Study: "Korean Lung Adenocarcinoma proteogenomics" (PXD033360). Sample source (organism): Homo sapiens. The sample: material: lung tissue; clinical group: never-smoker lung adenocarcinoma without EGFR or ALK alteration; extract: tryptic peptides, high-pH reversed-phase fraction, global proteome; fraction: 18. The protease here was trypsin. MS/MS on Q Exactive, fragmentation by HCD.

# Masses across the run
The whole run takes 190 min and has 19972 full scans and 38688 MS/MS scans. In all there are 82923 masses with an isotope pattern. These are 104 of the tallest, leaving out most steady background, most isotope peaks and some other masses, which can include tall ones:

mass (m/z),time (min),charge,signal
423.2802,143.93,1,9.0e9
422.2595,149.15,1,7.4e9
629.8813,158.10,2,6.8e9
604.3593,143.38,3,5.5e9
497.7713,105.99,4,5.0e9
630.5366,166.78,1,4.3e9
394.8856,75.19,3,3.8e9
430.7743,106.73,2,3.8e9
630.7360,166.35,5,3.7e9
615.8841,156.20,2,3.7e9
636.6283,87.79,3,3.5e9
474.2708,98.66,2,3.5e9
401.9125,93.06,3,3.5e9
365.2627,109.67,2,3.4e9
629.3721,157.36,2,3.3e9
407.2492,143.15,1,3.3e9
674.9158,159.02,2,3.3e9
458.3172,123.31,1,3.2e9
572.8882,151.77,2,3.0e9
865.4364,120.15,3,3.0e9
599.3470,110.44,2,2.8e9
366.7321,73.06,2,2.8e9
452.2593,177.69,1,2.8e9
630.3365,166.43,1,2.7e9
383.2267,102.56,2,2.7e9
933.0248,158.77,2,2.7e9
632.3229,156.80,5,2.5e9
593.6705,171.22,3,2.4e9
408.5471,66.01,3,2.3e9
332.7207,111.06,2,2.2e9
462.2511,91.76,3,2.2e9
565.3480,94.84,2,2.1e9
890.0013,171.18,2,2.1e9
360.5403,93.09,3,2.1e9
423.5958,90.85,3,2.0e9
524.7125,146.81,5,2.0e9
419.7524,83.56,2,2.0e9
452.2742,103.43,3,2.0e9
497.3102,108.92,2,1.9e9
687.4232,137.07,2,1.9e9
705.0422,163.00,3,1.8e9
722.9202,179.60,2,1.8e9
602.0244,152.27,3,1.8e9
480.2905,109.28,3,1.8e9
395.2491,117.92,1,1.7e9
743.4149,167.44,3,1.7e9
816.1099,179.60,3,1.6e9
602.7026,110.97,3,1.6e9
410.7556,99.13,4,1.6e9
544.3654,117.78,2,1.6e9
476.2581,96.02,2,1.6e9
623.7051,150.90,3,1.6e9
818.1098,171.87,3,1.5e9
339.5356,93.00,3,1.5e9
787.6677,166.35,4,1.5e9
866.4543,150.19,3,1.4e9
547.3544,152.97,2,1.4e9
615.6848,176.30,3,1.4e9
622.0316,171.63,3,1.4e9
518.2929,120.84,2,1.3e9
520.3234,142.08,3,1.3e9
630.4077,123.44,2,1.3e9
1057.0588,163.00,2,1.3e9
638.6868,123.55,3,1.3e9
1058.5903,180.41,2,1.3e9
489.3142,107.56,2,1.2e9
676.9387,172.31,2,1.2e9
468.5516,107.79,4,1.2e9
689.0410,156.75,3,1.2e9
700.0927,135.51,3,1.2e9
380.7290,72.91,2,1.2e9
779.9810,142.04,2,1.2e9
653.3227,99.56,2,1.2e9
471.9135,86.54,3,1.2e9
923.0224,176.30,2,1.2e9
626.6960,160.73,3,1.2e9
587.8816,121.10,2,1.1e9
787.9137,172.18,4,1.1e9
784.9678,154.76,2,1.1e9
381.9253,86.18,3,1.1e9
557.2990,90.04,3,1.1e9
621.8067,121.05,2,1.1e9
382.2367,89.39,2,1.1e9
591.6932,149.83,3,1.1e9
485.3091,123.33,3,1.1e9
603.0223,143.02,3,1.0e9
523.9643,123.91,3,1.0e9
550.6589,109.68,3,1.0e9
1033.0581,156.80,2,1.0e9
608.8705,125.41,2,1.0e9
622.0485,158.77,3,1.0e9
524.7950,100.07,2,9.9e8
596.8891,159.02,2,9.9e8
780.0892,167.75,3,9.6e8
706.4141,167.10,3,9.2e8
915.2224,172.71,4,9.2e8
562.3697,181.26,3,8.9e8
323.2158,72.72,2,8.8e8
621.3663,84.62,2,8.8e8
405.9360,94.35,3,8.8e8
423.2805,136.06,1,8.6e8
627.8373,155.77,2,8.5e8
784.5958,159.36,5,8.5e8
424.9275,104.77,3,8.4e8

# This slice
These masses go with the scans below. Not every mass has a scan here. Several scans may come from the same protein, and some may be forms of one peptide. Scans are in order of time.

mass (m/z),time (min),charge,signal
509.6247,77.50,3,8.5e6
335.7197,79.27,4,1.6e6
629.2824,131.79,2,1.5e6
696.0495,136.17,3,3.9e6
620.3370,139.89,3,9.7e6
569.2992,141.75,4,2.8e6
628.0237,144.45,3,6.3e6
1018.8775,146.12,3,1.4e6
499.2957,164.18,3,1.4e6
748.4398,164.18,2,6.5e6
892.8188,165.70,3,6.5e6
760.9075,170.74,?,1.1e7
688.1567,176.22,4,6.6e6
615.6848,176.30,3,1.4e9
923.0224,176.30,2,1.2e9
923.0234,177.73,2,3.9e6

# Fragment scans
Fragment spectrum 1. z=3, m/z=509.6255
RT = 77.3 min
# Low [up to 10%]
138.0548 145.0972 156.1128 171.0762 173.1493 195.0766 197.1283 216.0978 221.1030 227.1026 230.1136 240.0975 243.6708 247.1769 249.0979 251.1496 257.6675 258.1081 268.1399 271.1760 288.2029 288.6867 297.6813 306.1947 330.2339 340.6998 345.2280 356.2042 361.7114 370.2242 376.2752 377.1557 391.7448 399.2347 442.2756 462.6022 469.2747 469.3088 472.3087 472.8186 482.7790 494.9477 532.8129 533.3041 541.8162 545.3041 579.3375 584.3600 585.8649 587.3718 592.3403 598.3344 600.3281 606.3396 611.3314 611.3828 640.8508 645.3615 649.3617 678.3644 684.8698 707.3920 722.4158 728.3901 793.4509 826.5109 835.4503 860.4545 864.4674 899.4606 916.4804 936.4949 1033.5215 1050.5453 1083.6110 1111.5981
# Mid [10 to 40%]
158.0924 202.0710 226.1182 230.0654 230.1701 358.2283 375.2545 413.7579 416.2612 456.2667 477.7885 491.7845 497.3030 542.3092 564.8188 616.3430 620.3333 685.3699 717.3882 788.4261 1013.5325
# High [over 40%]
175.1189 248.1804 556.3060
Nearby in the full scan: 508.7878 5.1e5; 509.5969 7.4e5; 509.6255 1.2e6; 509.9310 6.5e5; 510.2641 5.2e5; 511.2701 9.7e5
Fragment annotation:
175.1189	y1
556.3060	b8(2+)
230.1701	cleaved tag
497.3030	b2-17
1013.5325	y9
616.3430	y5
717.3882	y6
788.4261	y7
358.2283	b1
620.3333	b9(2+)
158.0924	y1-17
491.7845	b7(2+)
456.2667	b6(2+)
416.2612	y3
226.1182	PQ internal
257.6675	b2(2+)
722.4158	b4-17
1111.5981	b8
545.3041	y4
297.6813	b3-17(2+)
306.1947	b3(2+)
611.3828	b3
330.2339	a1
899.4606	y8-17
1083.6110	a8
611.3314	b9-18(2+)
240.0975	EQ-18 internal
271.1760	y2-17
361.7114	b4-17(2+)
399.2347	y3-17
916.4804	y8
370.2242	b4(2+)
793.4509	b5-17
230.1136	EQ-28 internal
482.7790	b7-18(2+)
288.2029	y2
598.3344	y5-18
258.1081	EQ internal
Top candidate: [TMT6plex]-QRPQATAEQIR
Conf.: 99%
Other candidates: none
Protein: Ubiquitin-associated protein 2-like (UBAP2L, Q14157)

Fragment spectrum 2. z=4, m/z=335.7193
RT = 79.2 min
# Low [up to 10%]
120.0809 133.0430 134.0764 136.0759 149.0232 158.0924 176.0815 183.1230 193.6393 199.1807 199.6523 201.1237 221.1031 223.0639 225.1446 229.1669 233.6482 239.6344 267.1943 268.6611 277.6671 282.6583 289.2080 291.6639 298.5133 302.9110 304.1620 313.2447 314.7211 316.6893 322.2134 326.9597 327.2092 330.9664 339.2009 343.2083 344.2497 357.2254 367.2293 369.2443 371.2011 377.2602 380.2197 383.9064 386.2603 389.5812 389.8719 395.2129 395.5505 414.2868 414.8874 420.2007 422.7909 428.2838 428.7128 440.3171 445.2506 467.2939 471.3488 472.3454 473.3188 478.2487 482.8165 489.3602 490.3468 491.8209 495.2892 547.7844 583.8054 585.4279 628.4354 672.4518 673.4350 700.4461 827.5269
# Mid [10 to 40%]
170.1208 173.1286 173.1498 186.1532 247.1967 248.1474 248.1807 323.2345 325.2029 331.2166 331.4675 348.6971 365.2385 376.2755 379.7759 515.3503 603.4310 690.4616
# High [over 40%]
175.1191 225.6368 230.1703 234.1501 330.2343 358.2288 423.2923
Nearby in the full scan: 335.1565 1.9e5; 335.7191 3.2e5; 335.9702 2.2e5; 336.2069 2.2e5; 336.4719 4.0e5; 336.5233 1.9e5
Fragment annotation:
230.1703	cleaved tag
358.2288	b1
175.1191	y1
423.2923	y5(2+)
330.2343	a1
379.7759	y4(2+)
323.2345	y3(2+)
331.4675	parent-18(4+)+i
515.3503	y2-17
248.1474	b2(2+)
331.2166	parent-18(4+)
282.6583	b3-18(2+)
291.6639	b3(2+)
495.2892	b2
158.0924	y1-17
628.4354	y3-17
239.6344	b2-17(2+)
491.8209	y6(2+)
482.8165	y6-18(2+)
467.2939	a2
414.2868	y5-18(2+)
339.2009	b4-18(2+)
314.7211	y3-17(2+)
Top candidate: [TMT6plex]-QHSLLK[TMT6plex]R
Conf.: 98%
Other candidates: none
Protein: Small ribosomal subunit protein uS19 (RPS15, P62841)

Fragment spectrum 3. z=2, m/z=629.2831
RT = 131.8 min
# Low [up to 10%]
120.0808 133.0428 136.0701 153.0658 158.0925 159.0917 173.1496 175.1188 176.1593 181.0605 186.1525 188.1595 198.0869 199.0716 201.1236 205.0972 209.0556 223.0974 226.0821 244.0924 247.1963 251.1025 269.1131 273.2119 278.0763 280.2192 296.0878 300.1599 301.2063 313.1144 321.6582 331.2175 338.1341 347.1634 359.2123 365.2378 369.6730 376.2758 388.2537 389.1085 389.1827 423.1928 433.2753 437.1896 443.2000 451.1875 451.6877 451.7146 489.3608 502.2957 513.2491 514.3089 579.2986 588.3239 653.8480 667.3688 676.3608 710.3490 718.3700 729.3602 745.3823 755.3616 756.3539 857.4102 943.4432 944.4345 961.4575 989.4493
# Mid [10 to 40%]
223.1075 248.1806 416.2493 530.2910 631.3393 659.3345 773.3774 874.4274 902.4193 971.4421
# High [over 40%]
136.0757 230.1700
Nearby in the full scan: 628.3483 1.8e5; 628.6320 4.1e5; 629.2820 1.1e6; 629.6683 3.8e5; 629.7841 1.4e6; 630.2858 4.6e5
Fragment annotation:
136.0757	Y immonium
230.1700	cleaved tag
659.3345	b3
530.2910	b2
773.3774	b4
971.4421	b6-18
416.2493	b1
902.4193	b5
874.4274	a5
631.3393	a3
989.4493	b6
269.1131	y2
388.2537	a1
745.3823	a4
251.1025	y2-18
226.0821	NE-18 internal
961.4575	a6
502.2957	a2
244.0924	NE internal
756.3539	b4-17
159.0917	W immonium
338.1341	y3-18
755.3616	b4-18
Top candidate: [TMT6plex]-WNENESYS
Conf.: 98%
Other candidates: none
Protein: Integrin alpha-6 (ITGA6, P23229)

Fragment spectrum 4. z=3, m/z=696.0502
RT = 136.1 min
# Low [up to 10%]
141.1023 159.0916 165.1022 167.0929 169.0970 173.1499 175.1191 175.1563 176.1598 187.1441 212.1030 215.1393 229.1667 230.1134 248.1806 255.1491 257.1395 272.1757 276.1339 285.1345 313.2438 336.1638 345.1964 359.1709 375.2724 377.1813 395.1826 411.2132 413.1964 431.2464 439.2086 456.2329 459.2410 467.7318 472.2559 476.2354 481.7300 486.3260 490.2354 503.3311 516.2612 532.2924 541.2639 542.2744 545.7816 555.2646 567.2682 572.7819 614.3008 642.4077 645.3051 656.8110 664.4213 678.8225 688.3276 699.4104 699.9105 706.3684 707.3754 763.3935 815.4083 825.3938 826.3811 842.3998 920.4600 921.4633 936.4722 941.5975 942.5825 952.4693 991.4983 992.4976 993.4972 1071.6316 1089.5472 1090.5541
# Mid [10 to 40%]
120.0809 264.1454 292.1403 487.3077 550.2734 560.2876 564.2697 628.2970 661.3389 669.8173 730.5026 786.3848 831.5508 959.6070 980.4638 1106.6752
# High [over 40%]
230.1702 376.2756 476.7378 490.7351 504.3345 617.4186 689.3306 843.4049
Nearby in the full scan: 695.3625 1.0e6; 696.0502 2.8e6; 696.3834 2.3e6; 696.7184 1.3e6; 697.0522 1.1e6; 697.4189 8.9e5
Fragment annotation:
689.3306	b4
843.4049	b6
490.7351	b7(2+)
617.4186	y3
504.3345	y2
376.2756	y1
230.1702	cleaved tag
831.5508	y5
669.8173	b10-18(2+)
730.5026	y4
560.2876	b3
564.2697	b8(2+)
661.3389	a4
959.6070	y6
980.4638	b7
487.3077	y2-17
786.3848	b5
1106.6752	y7
628.2970	b9(2+)
292.1403	PGH internal
120.0809	F immonium
815.4083	a6
942.5825	y6-17
345.1964	b1
459.2410	b2
532.2924	a3
952.4693	a7
285.1345	HF internal
276.1339	FQ internal
825.3938	b6-18
359.1709	FQT-18 internal
257.1395	HF-28 internal
555.2646	b8-18(2+)
439.2086	PGHF internal
567.2682	PGHFQ internal
486.3260	y2-18
377.1813	FQT internal
941.5975	y6-18
230.1134	QT internal
187.1441	TL-28 internal
481.7300	b7-18(2+)
431.2464	a2
542.2744	b3-18
212.1030	QT-18 internal
678.8225	b10(2+)
699.9105	y10(2+)+i
826.3811	b6-17
413.1964	HFQ internal
215.1393	TL internal
699.4104	y10(2+)
Top candidate: [TMT6plex]-DNTEPGHFQTLLQK[TMT6plex]
Conf.: 99%
Other candidates: none
Protein: TBC1 domain family member 2B (TBC1D2B, Q9UPU7)

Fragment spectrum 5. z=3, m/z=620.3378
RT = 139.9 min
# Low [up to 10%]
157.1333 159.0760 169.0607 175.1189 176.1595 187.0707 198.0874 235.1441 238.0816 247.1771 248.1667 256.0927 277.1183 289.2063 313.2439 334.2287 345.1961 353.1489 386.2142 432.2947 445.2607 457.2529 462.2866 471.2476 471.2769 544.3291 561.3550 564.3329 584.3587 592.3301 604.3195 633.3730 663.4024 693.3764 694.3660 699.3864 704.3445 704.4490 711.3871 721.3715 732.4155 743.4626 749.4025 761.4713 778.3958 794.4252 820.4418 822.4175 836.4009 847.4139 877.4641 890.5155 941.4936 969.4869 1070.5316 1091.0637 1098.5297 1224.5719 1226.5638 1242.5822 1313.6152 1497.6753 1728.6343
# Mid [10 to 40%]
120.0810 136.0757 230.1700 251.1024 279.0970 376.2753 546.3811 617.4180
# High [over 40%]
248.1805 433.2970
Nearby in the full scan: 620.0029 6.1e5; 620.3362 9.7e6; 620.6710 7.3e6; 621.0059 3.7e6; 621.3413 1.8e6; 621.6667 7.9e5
Fragment annotation:
433.2970	y2
546.3811	y3
230.1700	cleaved tag
376.2753	y1
136.0757	Y immonium
120.0810	F immonium
617.4180	y4
761.4713	y6
822.4175	b5
277.1183	FE internal
1242.5822	b9
969.4869	b6
704.4490	y5
694.3660	b4
1098.5297	b7
941.4936	a6
1224.5719	b9-18
169.0607	EG-18 internal
890.5155	y7
794.4252	a5
743.4626	y6-18
345.1961	b1
159.0760	SA internal
1313.6152	b10
187.0707	EG internal
1070.5316	a7
Top candidate: [TMT6plex]-DYVSQFEGSALGK[TMT6plex]
Conf.: 99%
Other candidates: none
Protein: Apolipoprotein A-I (APOA1, P02647)

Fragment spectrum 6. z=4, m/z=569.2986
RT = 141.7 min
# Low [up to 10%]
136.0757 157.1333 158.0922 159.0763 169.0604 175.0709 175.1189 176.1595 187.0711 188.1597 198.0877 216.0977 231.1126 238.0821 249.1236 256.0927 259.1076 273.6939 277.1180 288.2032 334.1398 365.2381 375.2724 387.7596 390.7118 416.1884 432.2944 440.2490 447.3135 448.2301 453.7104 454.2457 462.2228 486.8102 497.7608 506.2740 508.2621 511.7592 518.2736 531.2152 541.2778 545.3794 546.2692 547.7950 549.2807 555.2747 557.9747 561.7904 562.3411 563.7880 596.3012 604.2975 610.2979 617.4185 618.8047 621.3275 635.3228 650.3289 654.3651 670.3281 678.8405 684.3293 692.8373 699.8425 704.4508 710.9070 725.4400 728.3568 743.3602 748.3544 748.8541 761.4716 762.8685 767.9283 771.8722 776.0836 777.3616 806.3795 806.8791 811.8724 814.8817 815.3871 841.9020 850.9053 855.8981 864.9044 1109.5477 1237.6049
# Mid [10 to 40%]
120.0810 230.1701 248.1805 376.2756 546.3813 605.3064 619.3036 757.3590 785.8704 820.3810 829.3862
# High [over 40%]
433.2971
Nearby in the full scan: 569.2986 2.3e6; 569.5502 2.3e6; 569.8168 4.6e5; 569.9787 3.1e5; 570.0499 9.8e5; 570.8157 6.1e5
Relative to scan 5, this peptide measures about 415.17 Da heavier. Recurring here: that scan's y1, y2, y3, y4, y5 and y6. Shifted by that mass: that scan's b4 to 1109.5477 (b8 here), b5 to 1237.6049 (b9 here).
Fragment annotation:
433.2971	y2
546.3813	y3
619.3036	b9(2+)
376.2756	y1
820.3810	b13-18(2+)
230.1701	cleaved tag
120.0810	F immonium
785.8704	b12(2+)
829.3862	b13(2+)
757.3590	b11(2+)
692.8373	b10(2+)
511.7592	b7(2+)
617.4185	y4
555.2747	b8(2+)
610.2979	b9-18(2+)
761.4716	y6
216.0977	SQ internal
546.2692	b8-18(2+)
462.2228	b6(2+)
864.9044	b14(2+)
277.1180	FE internal
136.0757	Y immonium
198.0877	SQ-18 internal
855.8981	b14-18(2+)
249.1236	FE-28 internal
777.3616	b12-17(2+)
169.0604	EG-18 internal
684.3293	b10-17(2+)
1109.5477	b8
1237.6049	b9
704.4508	y5
416.1884	SGRD internal
273.6939	y3(2+)
159.0763	SA internal
748.8541	b11-18(2+)+i
334.1398	FEG internal
259.1076	FE-18 internal
748.3544	b11-18(2+)
453.7104	b6-17(2+)
187.0711	EG internal
Top candidate: [TMT6plex]-DSGRDYVSQFEGSALGK[TMT6plex]
Conf.: 99%
Other candidates: none
Protein: Apolipoprotein A-I (APOA1, P02647)

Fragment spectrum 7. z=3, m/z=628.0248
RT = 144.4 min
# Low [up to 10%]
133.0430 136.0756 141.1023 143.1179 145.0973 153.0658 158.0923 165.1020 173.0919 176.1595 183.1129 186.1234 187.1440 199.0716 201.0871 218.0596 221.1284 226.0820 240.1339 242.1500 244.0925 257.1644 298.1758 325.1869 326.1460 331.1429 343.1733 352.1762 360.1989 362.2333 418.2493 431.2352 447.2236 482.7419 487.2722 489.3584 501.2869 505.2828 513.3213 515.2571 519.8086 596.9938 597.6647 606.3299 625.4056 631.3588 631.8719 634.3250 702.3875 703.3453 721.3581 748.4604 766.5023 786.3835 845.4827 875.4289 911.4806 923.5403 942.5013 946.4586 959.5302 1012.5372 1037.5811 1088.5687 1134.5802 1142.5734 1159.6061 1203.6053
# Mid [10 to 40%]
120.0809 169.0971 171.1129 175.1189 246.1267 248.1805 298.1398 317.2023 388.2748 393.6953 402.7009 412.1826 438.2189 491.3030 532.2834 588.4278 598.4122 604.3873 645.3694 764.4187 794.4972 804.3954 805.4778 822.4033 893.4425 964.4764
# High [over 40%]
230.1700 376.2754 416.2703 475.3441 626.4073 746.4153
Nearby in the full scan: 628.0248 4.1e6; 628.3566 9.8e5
Fragment annotation:
626.4073	b4
416.2703	b2
746.4153	y7
230.1700	cleaved tag
598.4122	a4
532.2834	y5
298.1398	PAE internal
645.3694	y6
317.2023	b1
412.1826	PAEN internal
175.1189	y1
794.4972	b6
388.2748	a2
513.3213	b3
959.5302	y9
923.5403	b7
343.1733	y3-17
431.2352	y4
360.1989	y3
845.4827	y8
1088.5687	y10
1037.5811	b8
158.0923	y1-17
515.2571	y5-17
942.5013	y9-17
766.5023	a6
1159.6061	y11
1142.5734	y11-17
Top candidate: [TMT6plex]-SVPLPAENVTITAGQR
Conf.: 99%
Other candidates: none
Protein: Ubiquitin-associated protein 2-like (UBAP2L, Q14157)

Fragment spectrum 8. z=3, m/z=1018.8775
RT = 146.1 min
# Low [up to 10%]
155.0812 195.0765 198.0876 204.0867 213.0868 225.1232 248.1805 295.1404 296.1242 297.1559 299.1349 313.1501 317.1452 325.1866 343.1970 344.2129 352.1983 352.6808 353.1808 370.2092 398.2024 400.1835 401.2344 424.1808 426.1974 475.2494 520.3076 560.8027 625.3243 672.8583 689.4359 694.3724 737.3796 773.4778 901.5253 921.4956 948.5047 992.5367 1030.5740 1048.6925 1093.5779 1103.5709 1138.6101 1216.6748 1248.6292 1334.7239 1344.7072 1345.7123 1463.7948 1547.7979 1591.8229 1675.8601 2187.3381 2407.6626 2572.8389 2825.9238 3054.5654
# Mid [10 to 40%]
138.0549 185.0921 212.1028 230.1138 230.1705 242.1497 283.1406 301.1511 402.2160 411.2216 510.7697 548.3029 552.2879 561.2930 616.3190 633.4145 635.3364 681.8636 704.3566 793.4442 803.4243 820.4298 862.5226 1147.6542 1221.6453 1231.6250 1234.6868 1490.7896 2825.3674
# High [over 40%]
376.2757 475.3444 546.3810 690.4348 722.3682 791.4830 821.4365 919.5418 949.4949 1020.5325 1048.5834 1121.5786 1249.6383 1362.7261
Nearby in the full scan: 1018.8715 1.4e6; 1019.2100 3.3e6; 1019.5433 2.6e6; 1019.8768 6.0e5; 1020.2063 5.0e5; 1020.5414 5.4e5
Fragment annotation:
376.2757	y1
821.4365	b6
919.5418	y8
949.4949	b7
475.3444	y2
690.4348	y5
791.4830	y6
722.3682	b5
1020.5325	b8
1048.5834	y9
1249.6383	b10
546.3810	y3
1121.5786	b9
1362.7261	b11
230.1705	cleaved tag
633.4145	y4
230.1138	TQ internal
1234.6868	y11
704.3566	b5-18
548.3029	b3
635.3364	b4
1490.7896	b12
862.5226	y7
1147.6542	y10
212.1028	TQ-18 internal
283.1406	QAT-18 internal
793.4442	a6
1231.6250	b10-18
242.1497	QL internal
301.1511	QAT internal
803.4243	b6-18
1221.6453	a10
1103.5709	b9-18
694.3724	a5
370.2092	QLQ internal
1216.6748	y11-18
1030.5740	y9-18
401.2344	b2
299.1349	TQS-18 internal
317.1452	TQS internal
1463.7948	y13
901.5253	y8-18
921.4956	a7
344.2129	b1
1334.7239	a11
343.1970	TQL internal
520.3076	a3
1344.7072	b11-18
1591.8229	b13
992.5367	a8
1675.8601	b14-17
773.4778	y6-18
325.1866	TQL-18 internal
1093.5779	a9
Top candidate: [TMT6plex]-NGFSSVQATQLQTTQSVEGATGSAVK[TMT6plex]
Conf.: 98%
Other candidates: none
Protein: Ubiquitin-associated protein 2-like (UBAP2L, Q14157)

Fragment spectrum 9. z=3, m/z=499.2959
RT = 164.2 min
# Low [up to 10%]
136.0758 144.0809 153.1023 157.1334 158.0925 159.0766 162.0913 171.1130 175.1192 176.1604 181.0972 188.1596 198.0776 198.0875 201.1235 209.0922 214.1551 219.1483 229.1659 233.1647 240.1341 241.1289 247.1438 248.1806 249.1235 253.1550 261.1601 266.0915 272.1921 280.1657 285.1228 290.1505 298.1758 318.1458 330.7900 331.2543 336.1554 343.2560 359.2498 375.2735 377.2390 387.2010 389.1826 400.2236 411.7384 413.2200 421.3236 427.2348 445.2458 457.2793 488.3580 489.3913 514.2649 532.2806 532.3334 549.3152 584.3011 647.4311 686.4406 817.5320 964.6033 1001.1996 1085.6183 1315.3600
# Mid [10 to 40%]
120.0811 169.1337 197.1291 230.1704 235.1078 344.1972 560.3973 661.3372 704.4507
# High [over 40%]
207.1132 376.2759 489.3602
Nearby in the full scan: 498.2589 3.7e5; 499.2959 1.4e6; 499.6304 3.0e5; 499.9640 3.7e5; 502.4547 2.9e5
Fragment annotation:
376.2759	y1
207.1132	a2
489.3602	y2
230.1704	cleaved tag
120.0811	F immonium
704.4507	y5
169.1337	PV-28 internal
197.1291	PV internal
235.1078	b2
560.3973	y3
344.1972	PVF internal
661.3372	b6-18
647.4311	y4
298.1758	TPV internal
280.1657	TPV-18 internal
233.1647	FL-28 internal
817.5320	y6
686.4406	y5-18
964.6033	y7
336.1554	b3
514.2649	b5-18
445.2458	FTPV internal
249.1235	FT internal
171.1130	LG internal
261.1601	FL internal
457.2793	PVFL internal
318.1458	b3-18
272.1921	y3-17(2+)
532.2806	b5
159.0766	SA internal
247.1438	VF internal
359.2498	y1-17
219.1483	VF-28 internal
Top candidate: SFTPVFLGSALK[TMT6plex]
Conf.: 99%
Other candidates: none
Protein: Elongation factor G, mitochondrial (GFM1, Q96RP9)

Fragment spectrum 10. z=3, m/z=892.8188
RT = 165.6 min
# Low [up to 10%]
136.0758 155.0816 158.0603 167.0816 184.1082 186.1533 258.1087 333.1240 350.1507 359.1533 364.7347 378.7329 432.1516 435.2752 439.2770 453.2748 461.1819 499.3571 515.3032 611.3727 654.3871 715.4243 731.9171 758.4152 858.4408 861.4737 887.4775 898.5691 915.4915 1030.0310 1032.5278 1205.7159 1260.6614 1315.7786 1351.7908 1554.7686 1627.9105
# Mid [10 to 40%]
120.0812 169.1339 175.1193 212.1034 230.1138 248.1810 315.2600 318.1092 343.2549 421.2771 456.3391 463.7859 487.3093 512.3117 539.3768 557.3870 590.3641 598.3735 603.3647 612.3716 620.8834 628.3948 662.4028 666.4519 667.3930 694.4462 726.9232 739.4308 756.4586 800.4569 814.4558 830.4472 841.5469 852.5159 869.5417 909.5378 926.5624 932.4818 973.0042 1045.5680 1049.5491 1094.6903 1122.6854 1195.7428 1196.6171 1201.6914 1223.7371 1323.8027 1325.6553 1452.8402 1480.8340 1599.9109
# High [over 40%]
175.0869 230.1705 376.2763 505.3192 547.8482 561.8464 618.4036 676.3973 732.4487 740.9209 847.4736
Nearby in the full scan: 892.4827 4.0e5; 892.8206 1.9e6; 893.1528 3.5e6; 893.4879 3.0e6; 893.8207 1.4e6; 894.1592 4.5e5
Fragment annotation:
376.2763	y1
230.1705	cleaved tag
505.3192	y2
740.9209	b11(2+)
847.4736	y5
732.4487	y4
618.4036	y3
676.3973	b10(2+)
561.8464	b8(2+)
1094.6903	a8
512.3117	b7(2+)
1049.5491	y6
612.3716	b9(2+)
463.7859	b6(2+)
603.3647	b9-18(2+)
926.5624	b6
1196.6171	y7
973.0042	b14(2+)
120.0812	F immonium
343.2549	b1
909.5378	b6-17
1480.8340	b11
1452.8402	a11
667.3930	b10-18(2+)
318.1092	W[Oxidation]D internal
841.5469	a5
1122.6854	b8
230.1138	TQ internal
814.4558	b12(2+)
212.1034	TQ-18 internal
739.4308	b4-17
628.3948	b3
315.2600	a1
852.5159	b5-17
1195.7428	a9
1325.6553	y8
869.5417	b5
1599.9109	a12
1223.7371	b9
487.3093	y2-18
756.4586	b4
1323.8027	a10
830.4472	y5-17
432.1516	W[Oxidation]DN internal
1030.0310	b15(2+)
715.4243	y4-17
915.4915	b13(2+)
1205.7159	b9-18
499.3571	b2
378.7329	b4(2+)
1032.5278	y6-17
258.1087	EQ internal
350.1507	FW[Oxidation] internal
731.9171	b11-18(2+)
898.5691	a6
1351.7908	b10
611.3727	b3-17
155.0816	GP internal
1554.7686	y10
435.2752	b5(2+)
1627.9105	b12
Top candidate: [TMT6plex]-LREQLGPVTQEFW[Oxidation]DNLEK[TMT6plex]
Conf.: 90%
Other candidates: none
Protein: Apolipoprotein A-I (APOA1, P02647)

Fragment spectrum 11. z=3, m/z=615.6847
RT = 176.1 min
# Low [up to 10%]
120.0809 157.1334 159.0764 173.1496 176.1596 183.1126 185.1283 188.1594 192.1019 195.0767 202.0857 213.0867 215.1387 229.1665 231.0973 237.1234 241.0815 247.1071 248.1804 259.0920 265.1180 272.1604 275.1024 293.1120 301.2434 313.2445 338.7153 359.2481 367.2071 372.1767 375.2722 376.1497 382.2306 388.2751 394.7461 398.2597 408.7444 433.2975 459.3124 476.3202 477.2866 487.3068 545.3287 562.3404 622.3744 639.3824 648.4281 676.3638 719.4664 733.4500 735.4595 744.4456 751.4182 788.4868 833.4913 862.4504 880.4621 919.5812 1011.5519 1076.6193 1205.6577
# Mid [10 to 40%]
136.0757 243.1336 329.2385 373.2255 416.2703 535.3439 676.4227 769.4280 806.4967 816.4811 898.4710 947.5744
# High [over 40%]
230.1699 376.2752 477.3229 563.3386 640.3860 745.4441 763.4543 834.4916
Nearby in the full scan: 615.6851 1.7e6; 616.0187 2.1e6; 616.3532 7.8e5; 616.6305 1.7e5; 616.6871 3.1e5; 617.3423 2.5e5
Fragment annotation:
477.3229	y2
745.4441	b5-18
376.2752	y1
834.4916	b6
563.3386	b3
763.4543	b5
640.3860	y3
230.1699	cleaved tag
676.4227	b4
769.4280	y4
136.0757	Y immonium
816.4811	b6-18
416.2703	b2
329.2385	b1
806.4967	a6
535.3439	a3
243.1336	LE internal
898.4710	y5
947.5744	b7
259.0920	EE internal
241.0815	EE-18 internal
751.4182	y4-18
1076.6193	b8
301.2434	a1
880.4621	y5-18
215.1387	LE-28 internal
648.4281	a4
545.3287	b3-18
622.3744	y3-18
265.1180	YT internal
157.1334	AL-28 internal
247.1071	YT-18 internal
735.4595	a5
231.0973	EE-28 internal
459.3124	y2-18
185.1283	AL internal
120.0809	F immonium
1205.6577	b9
398.2597	b2-18
919.5812	a7
372.1767	LEE internal
272.1604	LSA internal
388.2751	a2
237.1234	YT-28 internal
159.0764	SA internal
275.1024	EY-18 internal
359.2481	y1-17
1011.5519	y6
293.1120	EY internal
Top candidate: [TMT6plex]-VSFLSALEEYTK[TMT6plex]
Conf.: 99%
Other candidates: none
Protein: Apolipoprotein A-I (APOA1, P02647)

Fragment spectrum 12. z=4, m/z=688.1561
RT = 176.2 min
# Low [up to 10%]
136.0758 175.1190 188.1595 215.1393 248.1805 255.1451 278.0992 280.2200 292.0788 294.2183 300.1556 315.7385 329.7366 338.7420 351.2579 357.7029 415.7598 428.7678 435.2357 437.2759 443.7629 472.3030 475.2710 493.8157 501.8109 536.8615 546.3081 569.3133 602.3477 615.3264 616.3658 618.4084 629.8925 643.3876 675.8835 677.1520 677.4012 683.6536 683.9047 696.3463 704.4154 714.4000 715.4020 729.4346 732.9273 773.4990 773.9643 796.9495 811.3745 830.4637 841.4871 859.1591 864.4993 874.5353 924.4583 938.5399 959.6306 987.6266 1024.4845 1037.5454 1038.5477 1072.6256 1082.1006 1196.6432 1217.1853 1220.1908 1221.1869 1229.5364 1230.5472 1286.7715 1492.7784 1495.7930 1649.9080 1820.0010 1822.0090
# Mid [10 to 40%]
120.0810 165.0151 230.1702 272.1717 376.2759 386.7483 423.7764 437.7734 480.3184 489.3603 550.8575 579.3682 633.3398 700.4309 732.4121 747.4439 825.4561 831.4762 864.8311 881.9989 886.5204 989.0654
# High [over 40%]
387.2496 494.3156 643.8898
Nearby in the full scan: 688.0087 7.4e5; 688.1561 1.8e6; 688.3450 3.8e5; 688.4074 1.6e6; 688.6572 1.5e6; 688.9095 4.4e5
Fragment annotation:
387.2496	b3(2+)
643.8898	b8(2+)
494.3156	b5(2+)
437.7734	b4(2+)
230.1702	cleaved tag
825.4561	y12(2+)
376.2759	y1
550.8575	b6(2+)
700.4309	b9(2+)
881.9989	y13(2+)
489.3603	y2
989.0654	y15(2+)
120.0810	F immonium
579.3682	b7(2+)
747.4439	y4
886.5204	y5-17
675.8835	y9(2+)
618.4084	y3
683.6536	parent-18(4+)
1082.1006	y17(2+)
773.9643	b10(2+)
796.9495	y11(2+)
773.4990	b3
329.7366	b2(2+)
300.1556	IGE internal
683.9047	parent-17(4+)
938.5399	y14(2+)
294.2183	b1(2+)
215.1393	TL internal
729.4346	y4-18
443.7629	y5-17(2+)
1649.9080	y12
987.6266	b5
959.6306	a5
428.7678	b4-18(2+)
501.8109	y6(2+)
874.5353	b4
1072.6256	y7-17
1286.7715	b8
602.3477	y8(2+)
Top candidate: [TMT6plex]-K[TMT6plex]ADTLIGEIFNSVREELK[TMT6plex]
Conf.: 99%
Other candidates: none
Protein: Very large A-kinase anchor protein (CRYBG3, Q68DQ2)

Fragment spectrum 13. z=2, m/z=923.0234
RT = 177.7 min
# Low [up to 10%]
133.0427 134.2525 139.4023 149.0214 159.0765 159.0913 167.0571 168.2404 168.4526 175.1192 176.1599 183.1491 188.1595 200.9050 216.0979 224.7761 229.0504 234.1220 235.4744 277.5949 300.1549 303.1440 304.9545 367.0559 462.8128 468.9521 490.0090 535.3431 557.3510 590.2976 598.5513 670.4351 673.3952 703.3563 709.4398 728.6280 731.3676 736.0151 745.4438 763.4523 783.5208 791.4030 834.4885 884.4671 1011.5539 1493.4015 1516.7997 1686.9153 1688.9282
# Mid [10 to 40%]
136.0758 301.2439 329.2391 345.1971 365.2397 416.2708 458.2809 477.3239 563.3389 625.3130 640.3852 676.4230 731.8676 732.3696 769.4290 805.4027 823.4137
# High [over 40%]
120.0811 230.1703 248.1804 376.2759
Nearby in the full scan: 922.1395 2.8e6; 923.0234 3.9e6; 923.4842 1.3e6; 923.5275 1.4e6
The same neutral mass as scan 11, at another charge, but 2 min later. The peaks in common include that scan's b4, b5, b6, y1, y2, y3, y4 and y6.
Fragment annotation:
230.1703	cleaved tag
376.2759	y1
120.0811	F immonium
329.2391	b1
676.4230	b4
416.2708	b2
477.3239	y2
640.3852	y3
136.0758	Y immonium
301.2439	a1
563.3389	b3
769.4290	y4
535.3431	a3
763.4523	b5
1516.7997	y11
834.4885	b6
1011.5539	y6
745.4438	b5-18
Top candidate: [TMT6plex]-VSFLSALEEYTK[TMT6plex]
Conf.: 99%
Other candidates: none
Protein: Apolipoprotein A-I (APOA1, P02647)

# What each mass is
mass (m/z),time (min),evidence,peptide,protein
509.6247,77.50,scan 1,[TMT6plex]-QRPQATAEQIR,UBAP2L
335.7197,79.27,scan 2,[TMT6plex]-QHSLLK[TMT6plex]R,RPS15
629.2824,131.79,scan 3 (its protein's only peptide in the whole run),[TMT6plex]-WNENESYS,ITGA6 (rests on one peptide)
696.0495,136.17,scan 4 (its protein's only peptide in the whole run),[TMT6plex]-DNTEPGHFQTLLQK[TMT6plex],TBC1D2B (rests on one peptide)
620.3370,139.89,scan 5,[TMT6plex]-DYVSQFEGSALGK[TMT6plex],APOA1
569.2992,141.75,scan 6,[TMT6plex]-DSGRDYVSQFEGSALGK[TMT6plex],APOA1
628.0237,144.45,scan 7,[TMT6plex]-SVPLPAENVTITAGQR,UBAP2L
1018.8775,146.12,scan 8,[TMT6plex]-NGFSSVQATQLQTTQSVEGATGSAVK[TMT6plex],UBAP2L
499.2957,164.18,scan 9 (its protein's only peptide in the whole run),SFTPVFLGSALK[TMT6plex],GFM1 (rests on one peptide)
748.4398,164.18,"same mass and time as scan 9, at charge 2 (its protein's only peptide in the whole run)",SFTPVFLGSALK[TMT6plex],GFM1 (rests on one peptide)
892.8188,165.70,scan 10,[TMT6plex]-LREQLGPVTQEFW[Oxidation]DNLEK[TMT6plex],APOA1
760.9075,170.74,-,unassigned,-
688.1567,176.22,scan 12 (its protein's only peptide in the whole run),[TMT6plex]-K[TMT6plex]ADTLIGEIFNSVREELK[TMT6plex],CRYBG3 (rests on one peptide)
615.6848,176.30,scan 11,[TMT6plex]-VSFLSALEEYTK[TMT6plex],APOA1
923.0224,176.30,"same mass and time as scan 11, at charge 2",[TMT6plex]-VSFLSALEEYTK[TMT6plex],APOA1
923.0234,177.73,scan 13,[TMT6plex]-VSFLSALEEYTK[TMT6plex],APOA1

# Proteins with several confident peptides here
- Scans 1, 7 and 8: 3 peptides of Ubiquitin-associated protein 2-like (UBAP2L, Q14157). These scans cover residues 27-37, 266-281 and 619-644 of its 1087 residues.
- Scans 5, 6, 10, 11 and 13: 4 peptides of Apolipoprotein A-I (APOA1, P02647). These scans cover residues 48-64, 84-101 and 251-262 of its 267 residues.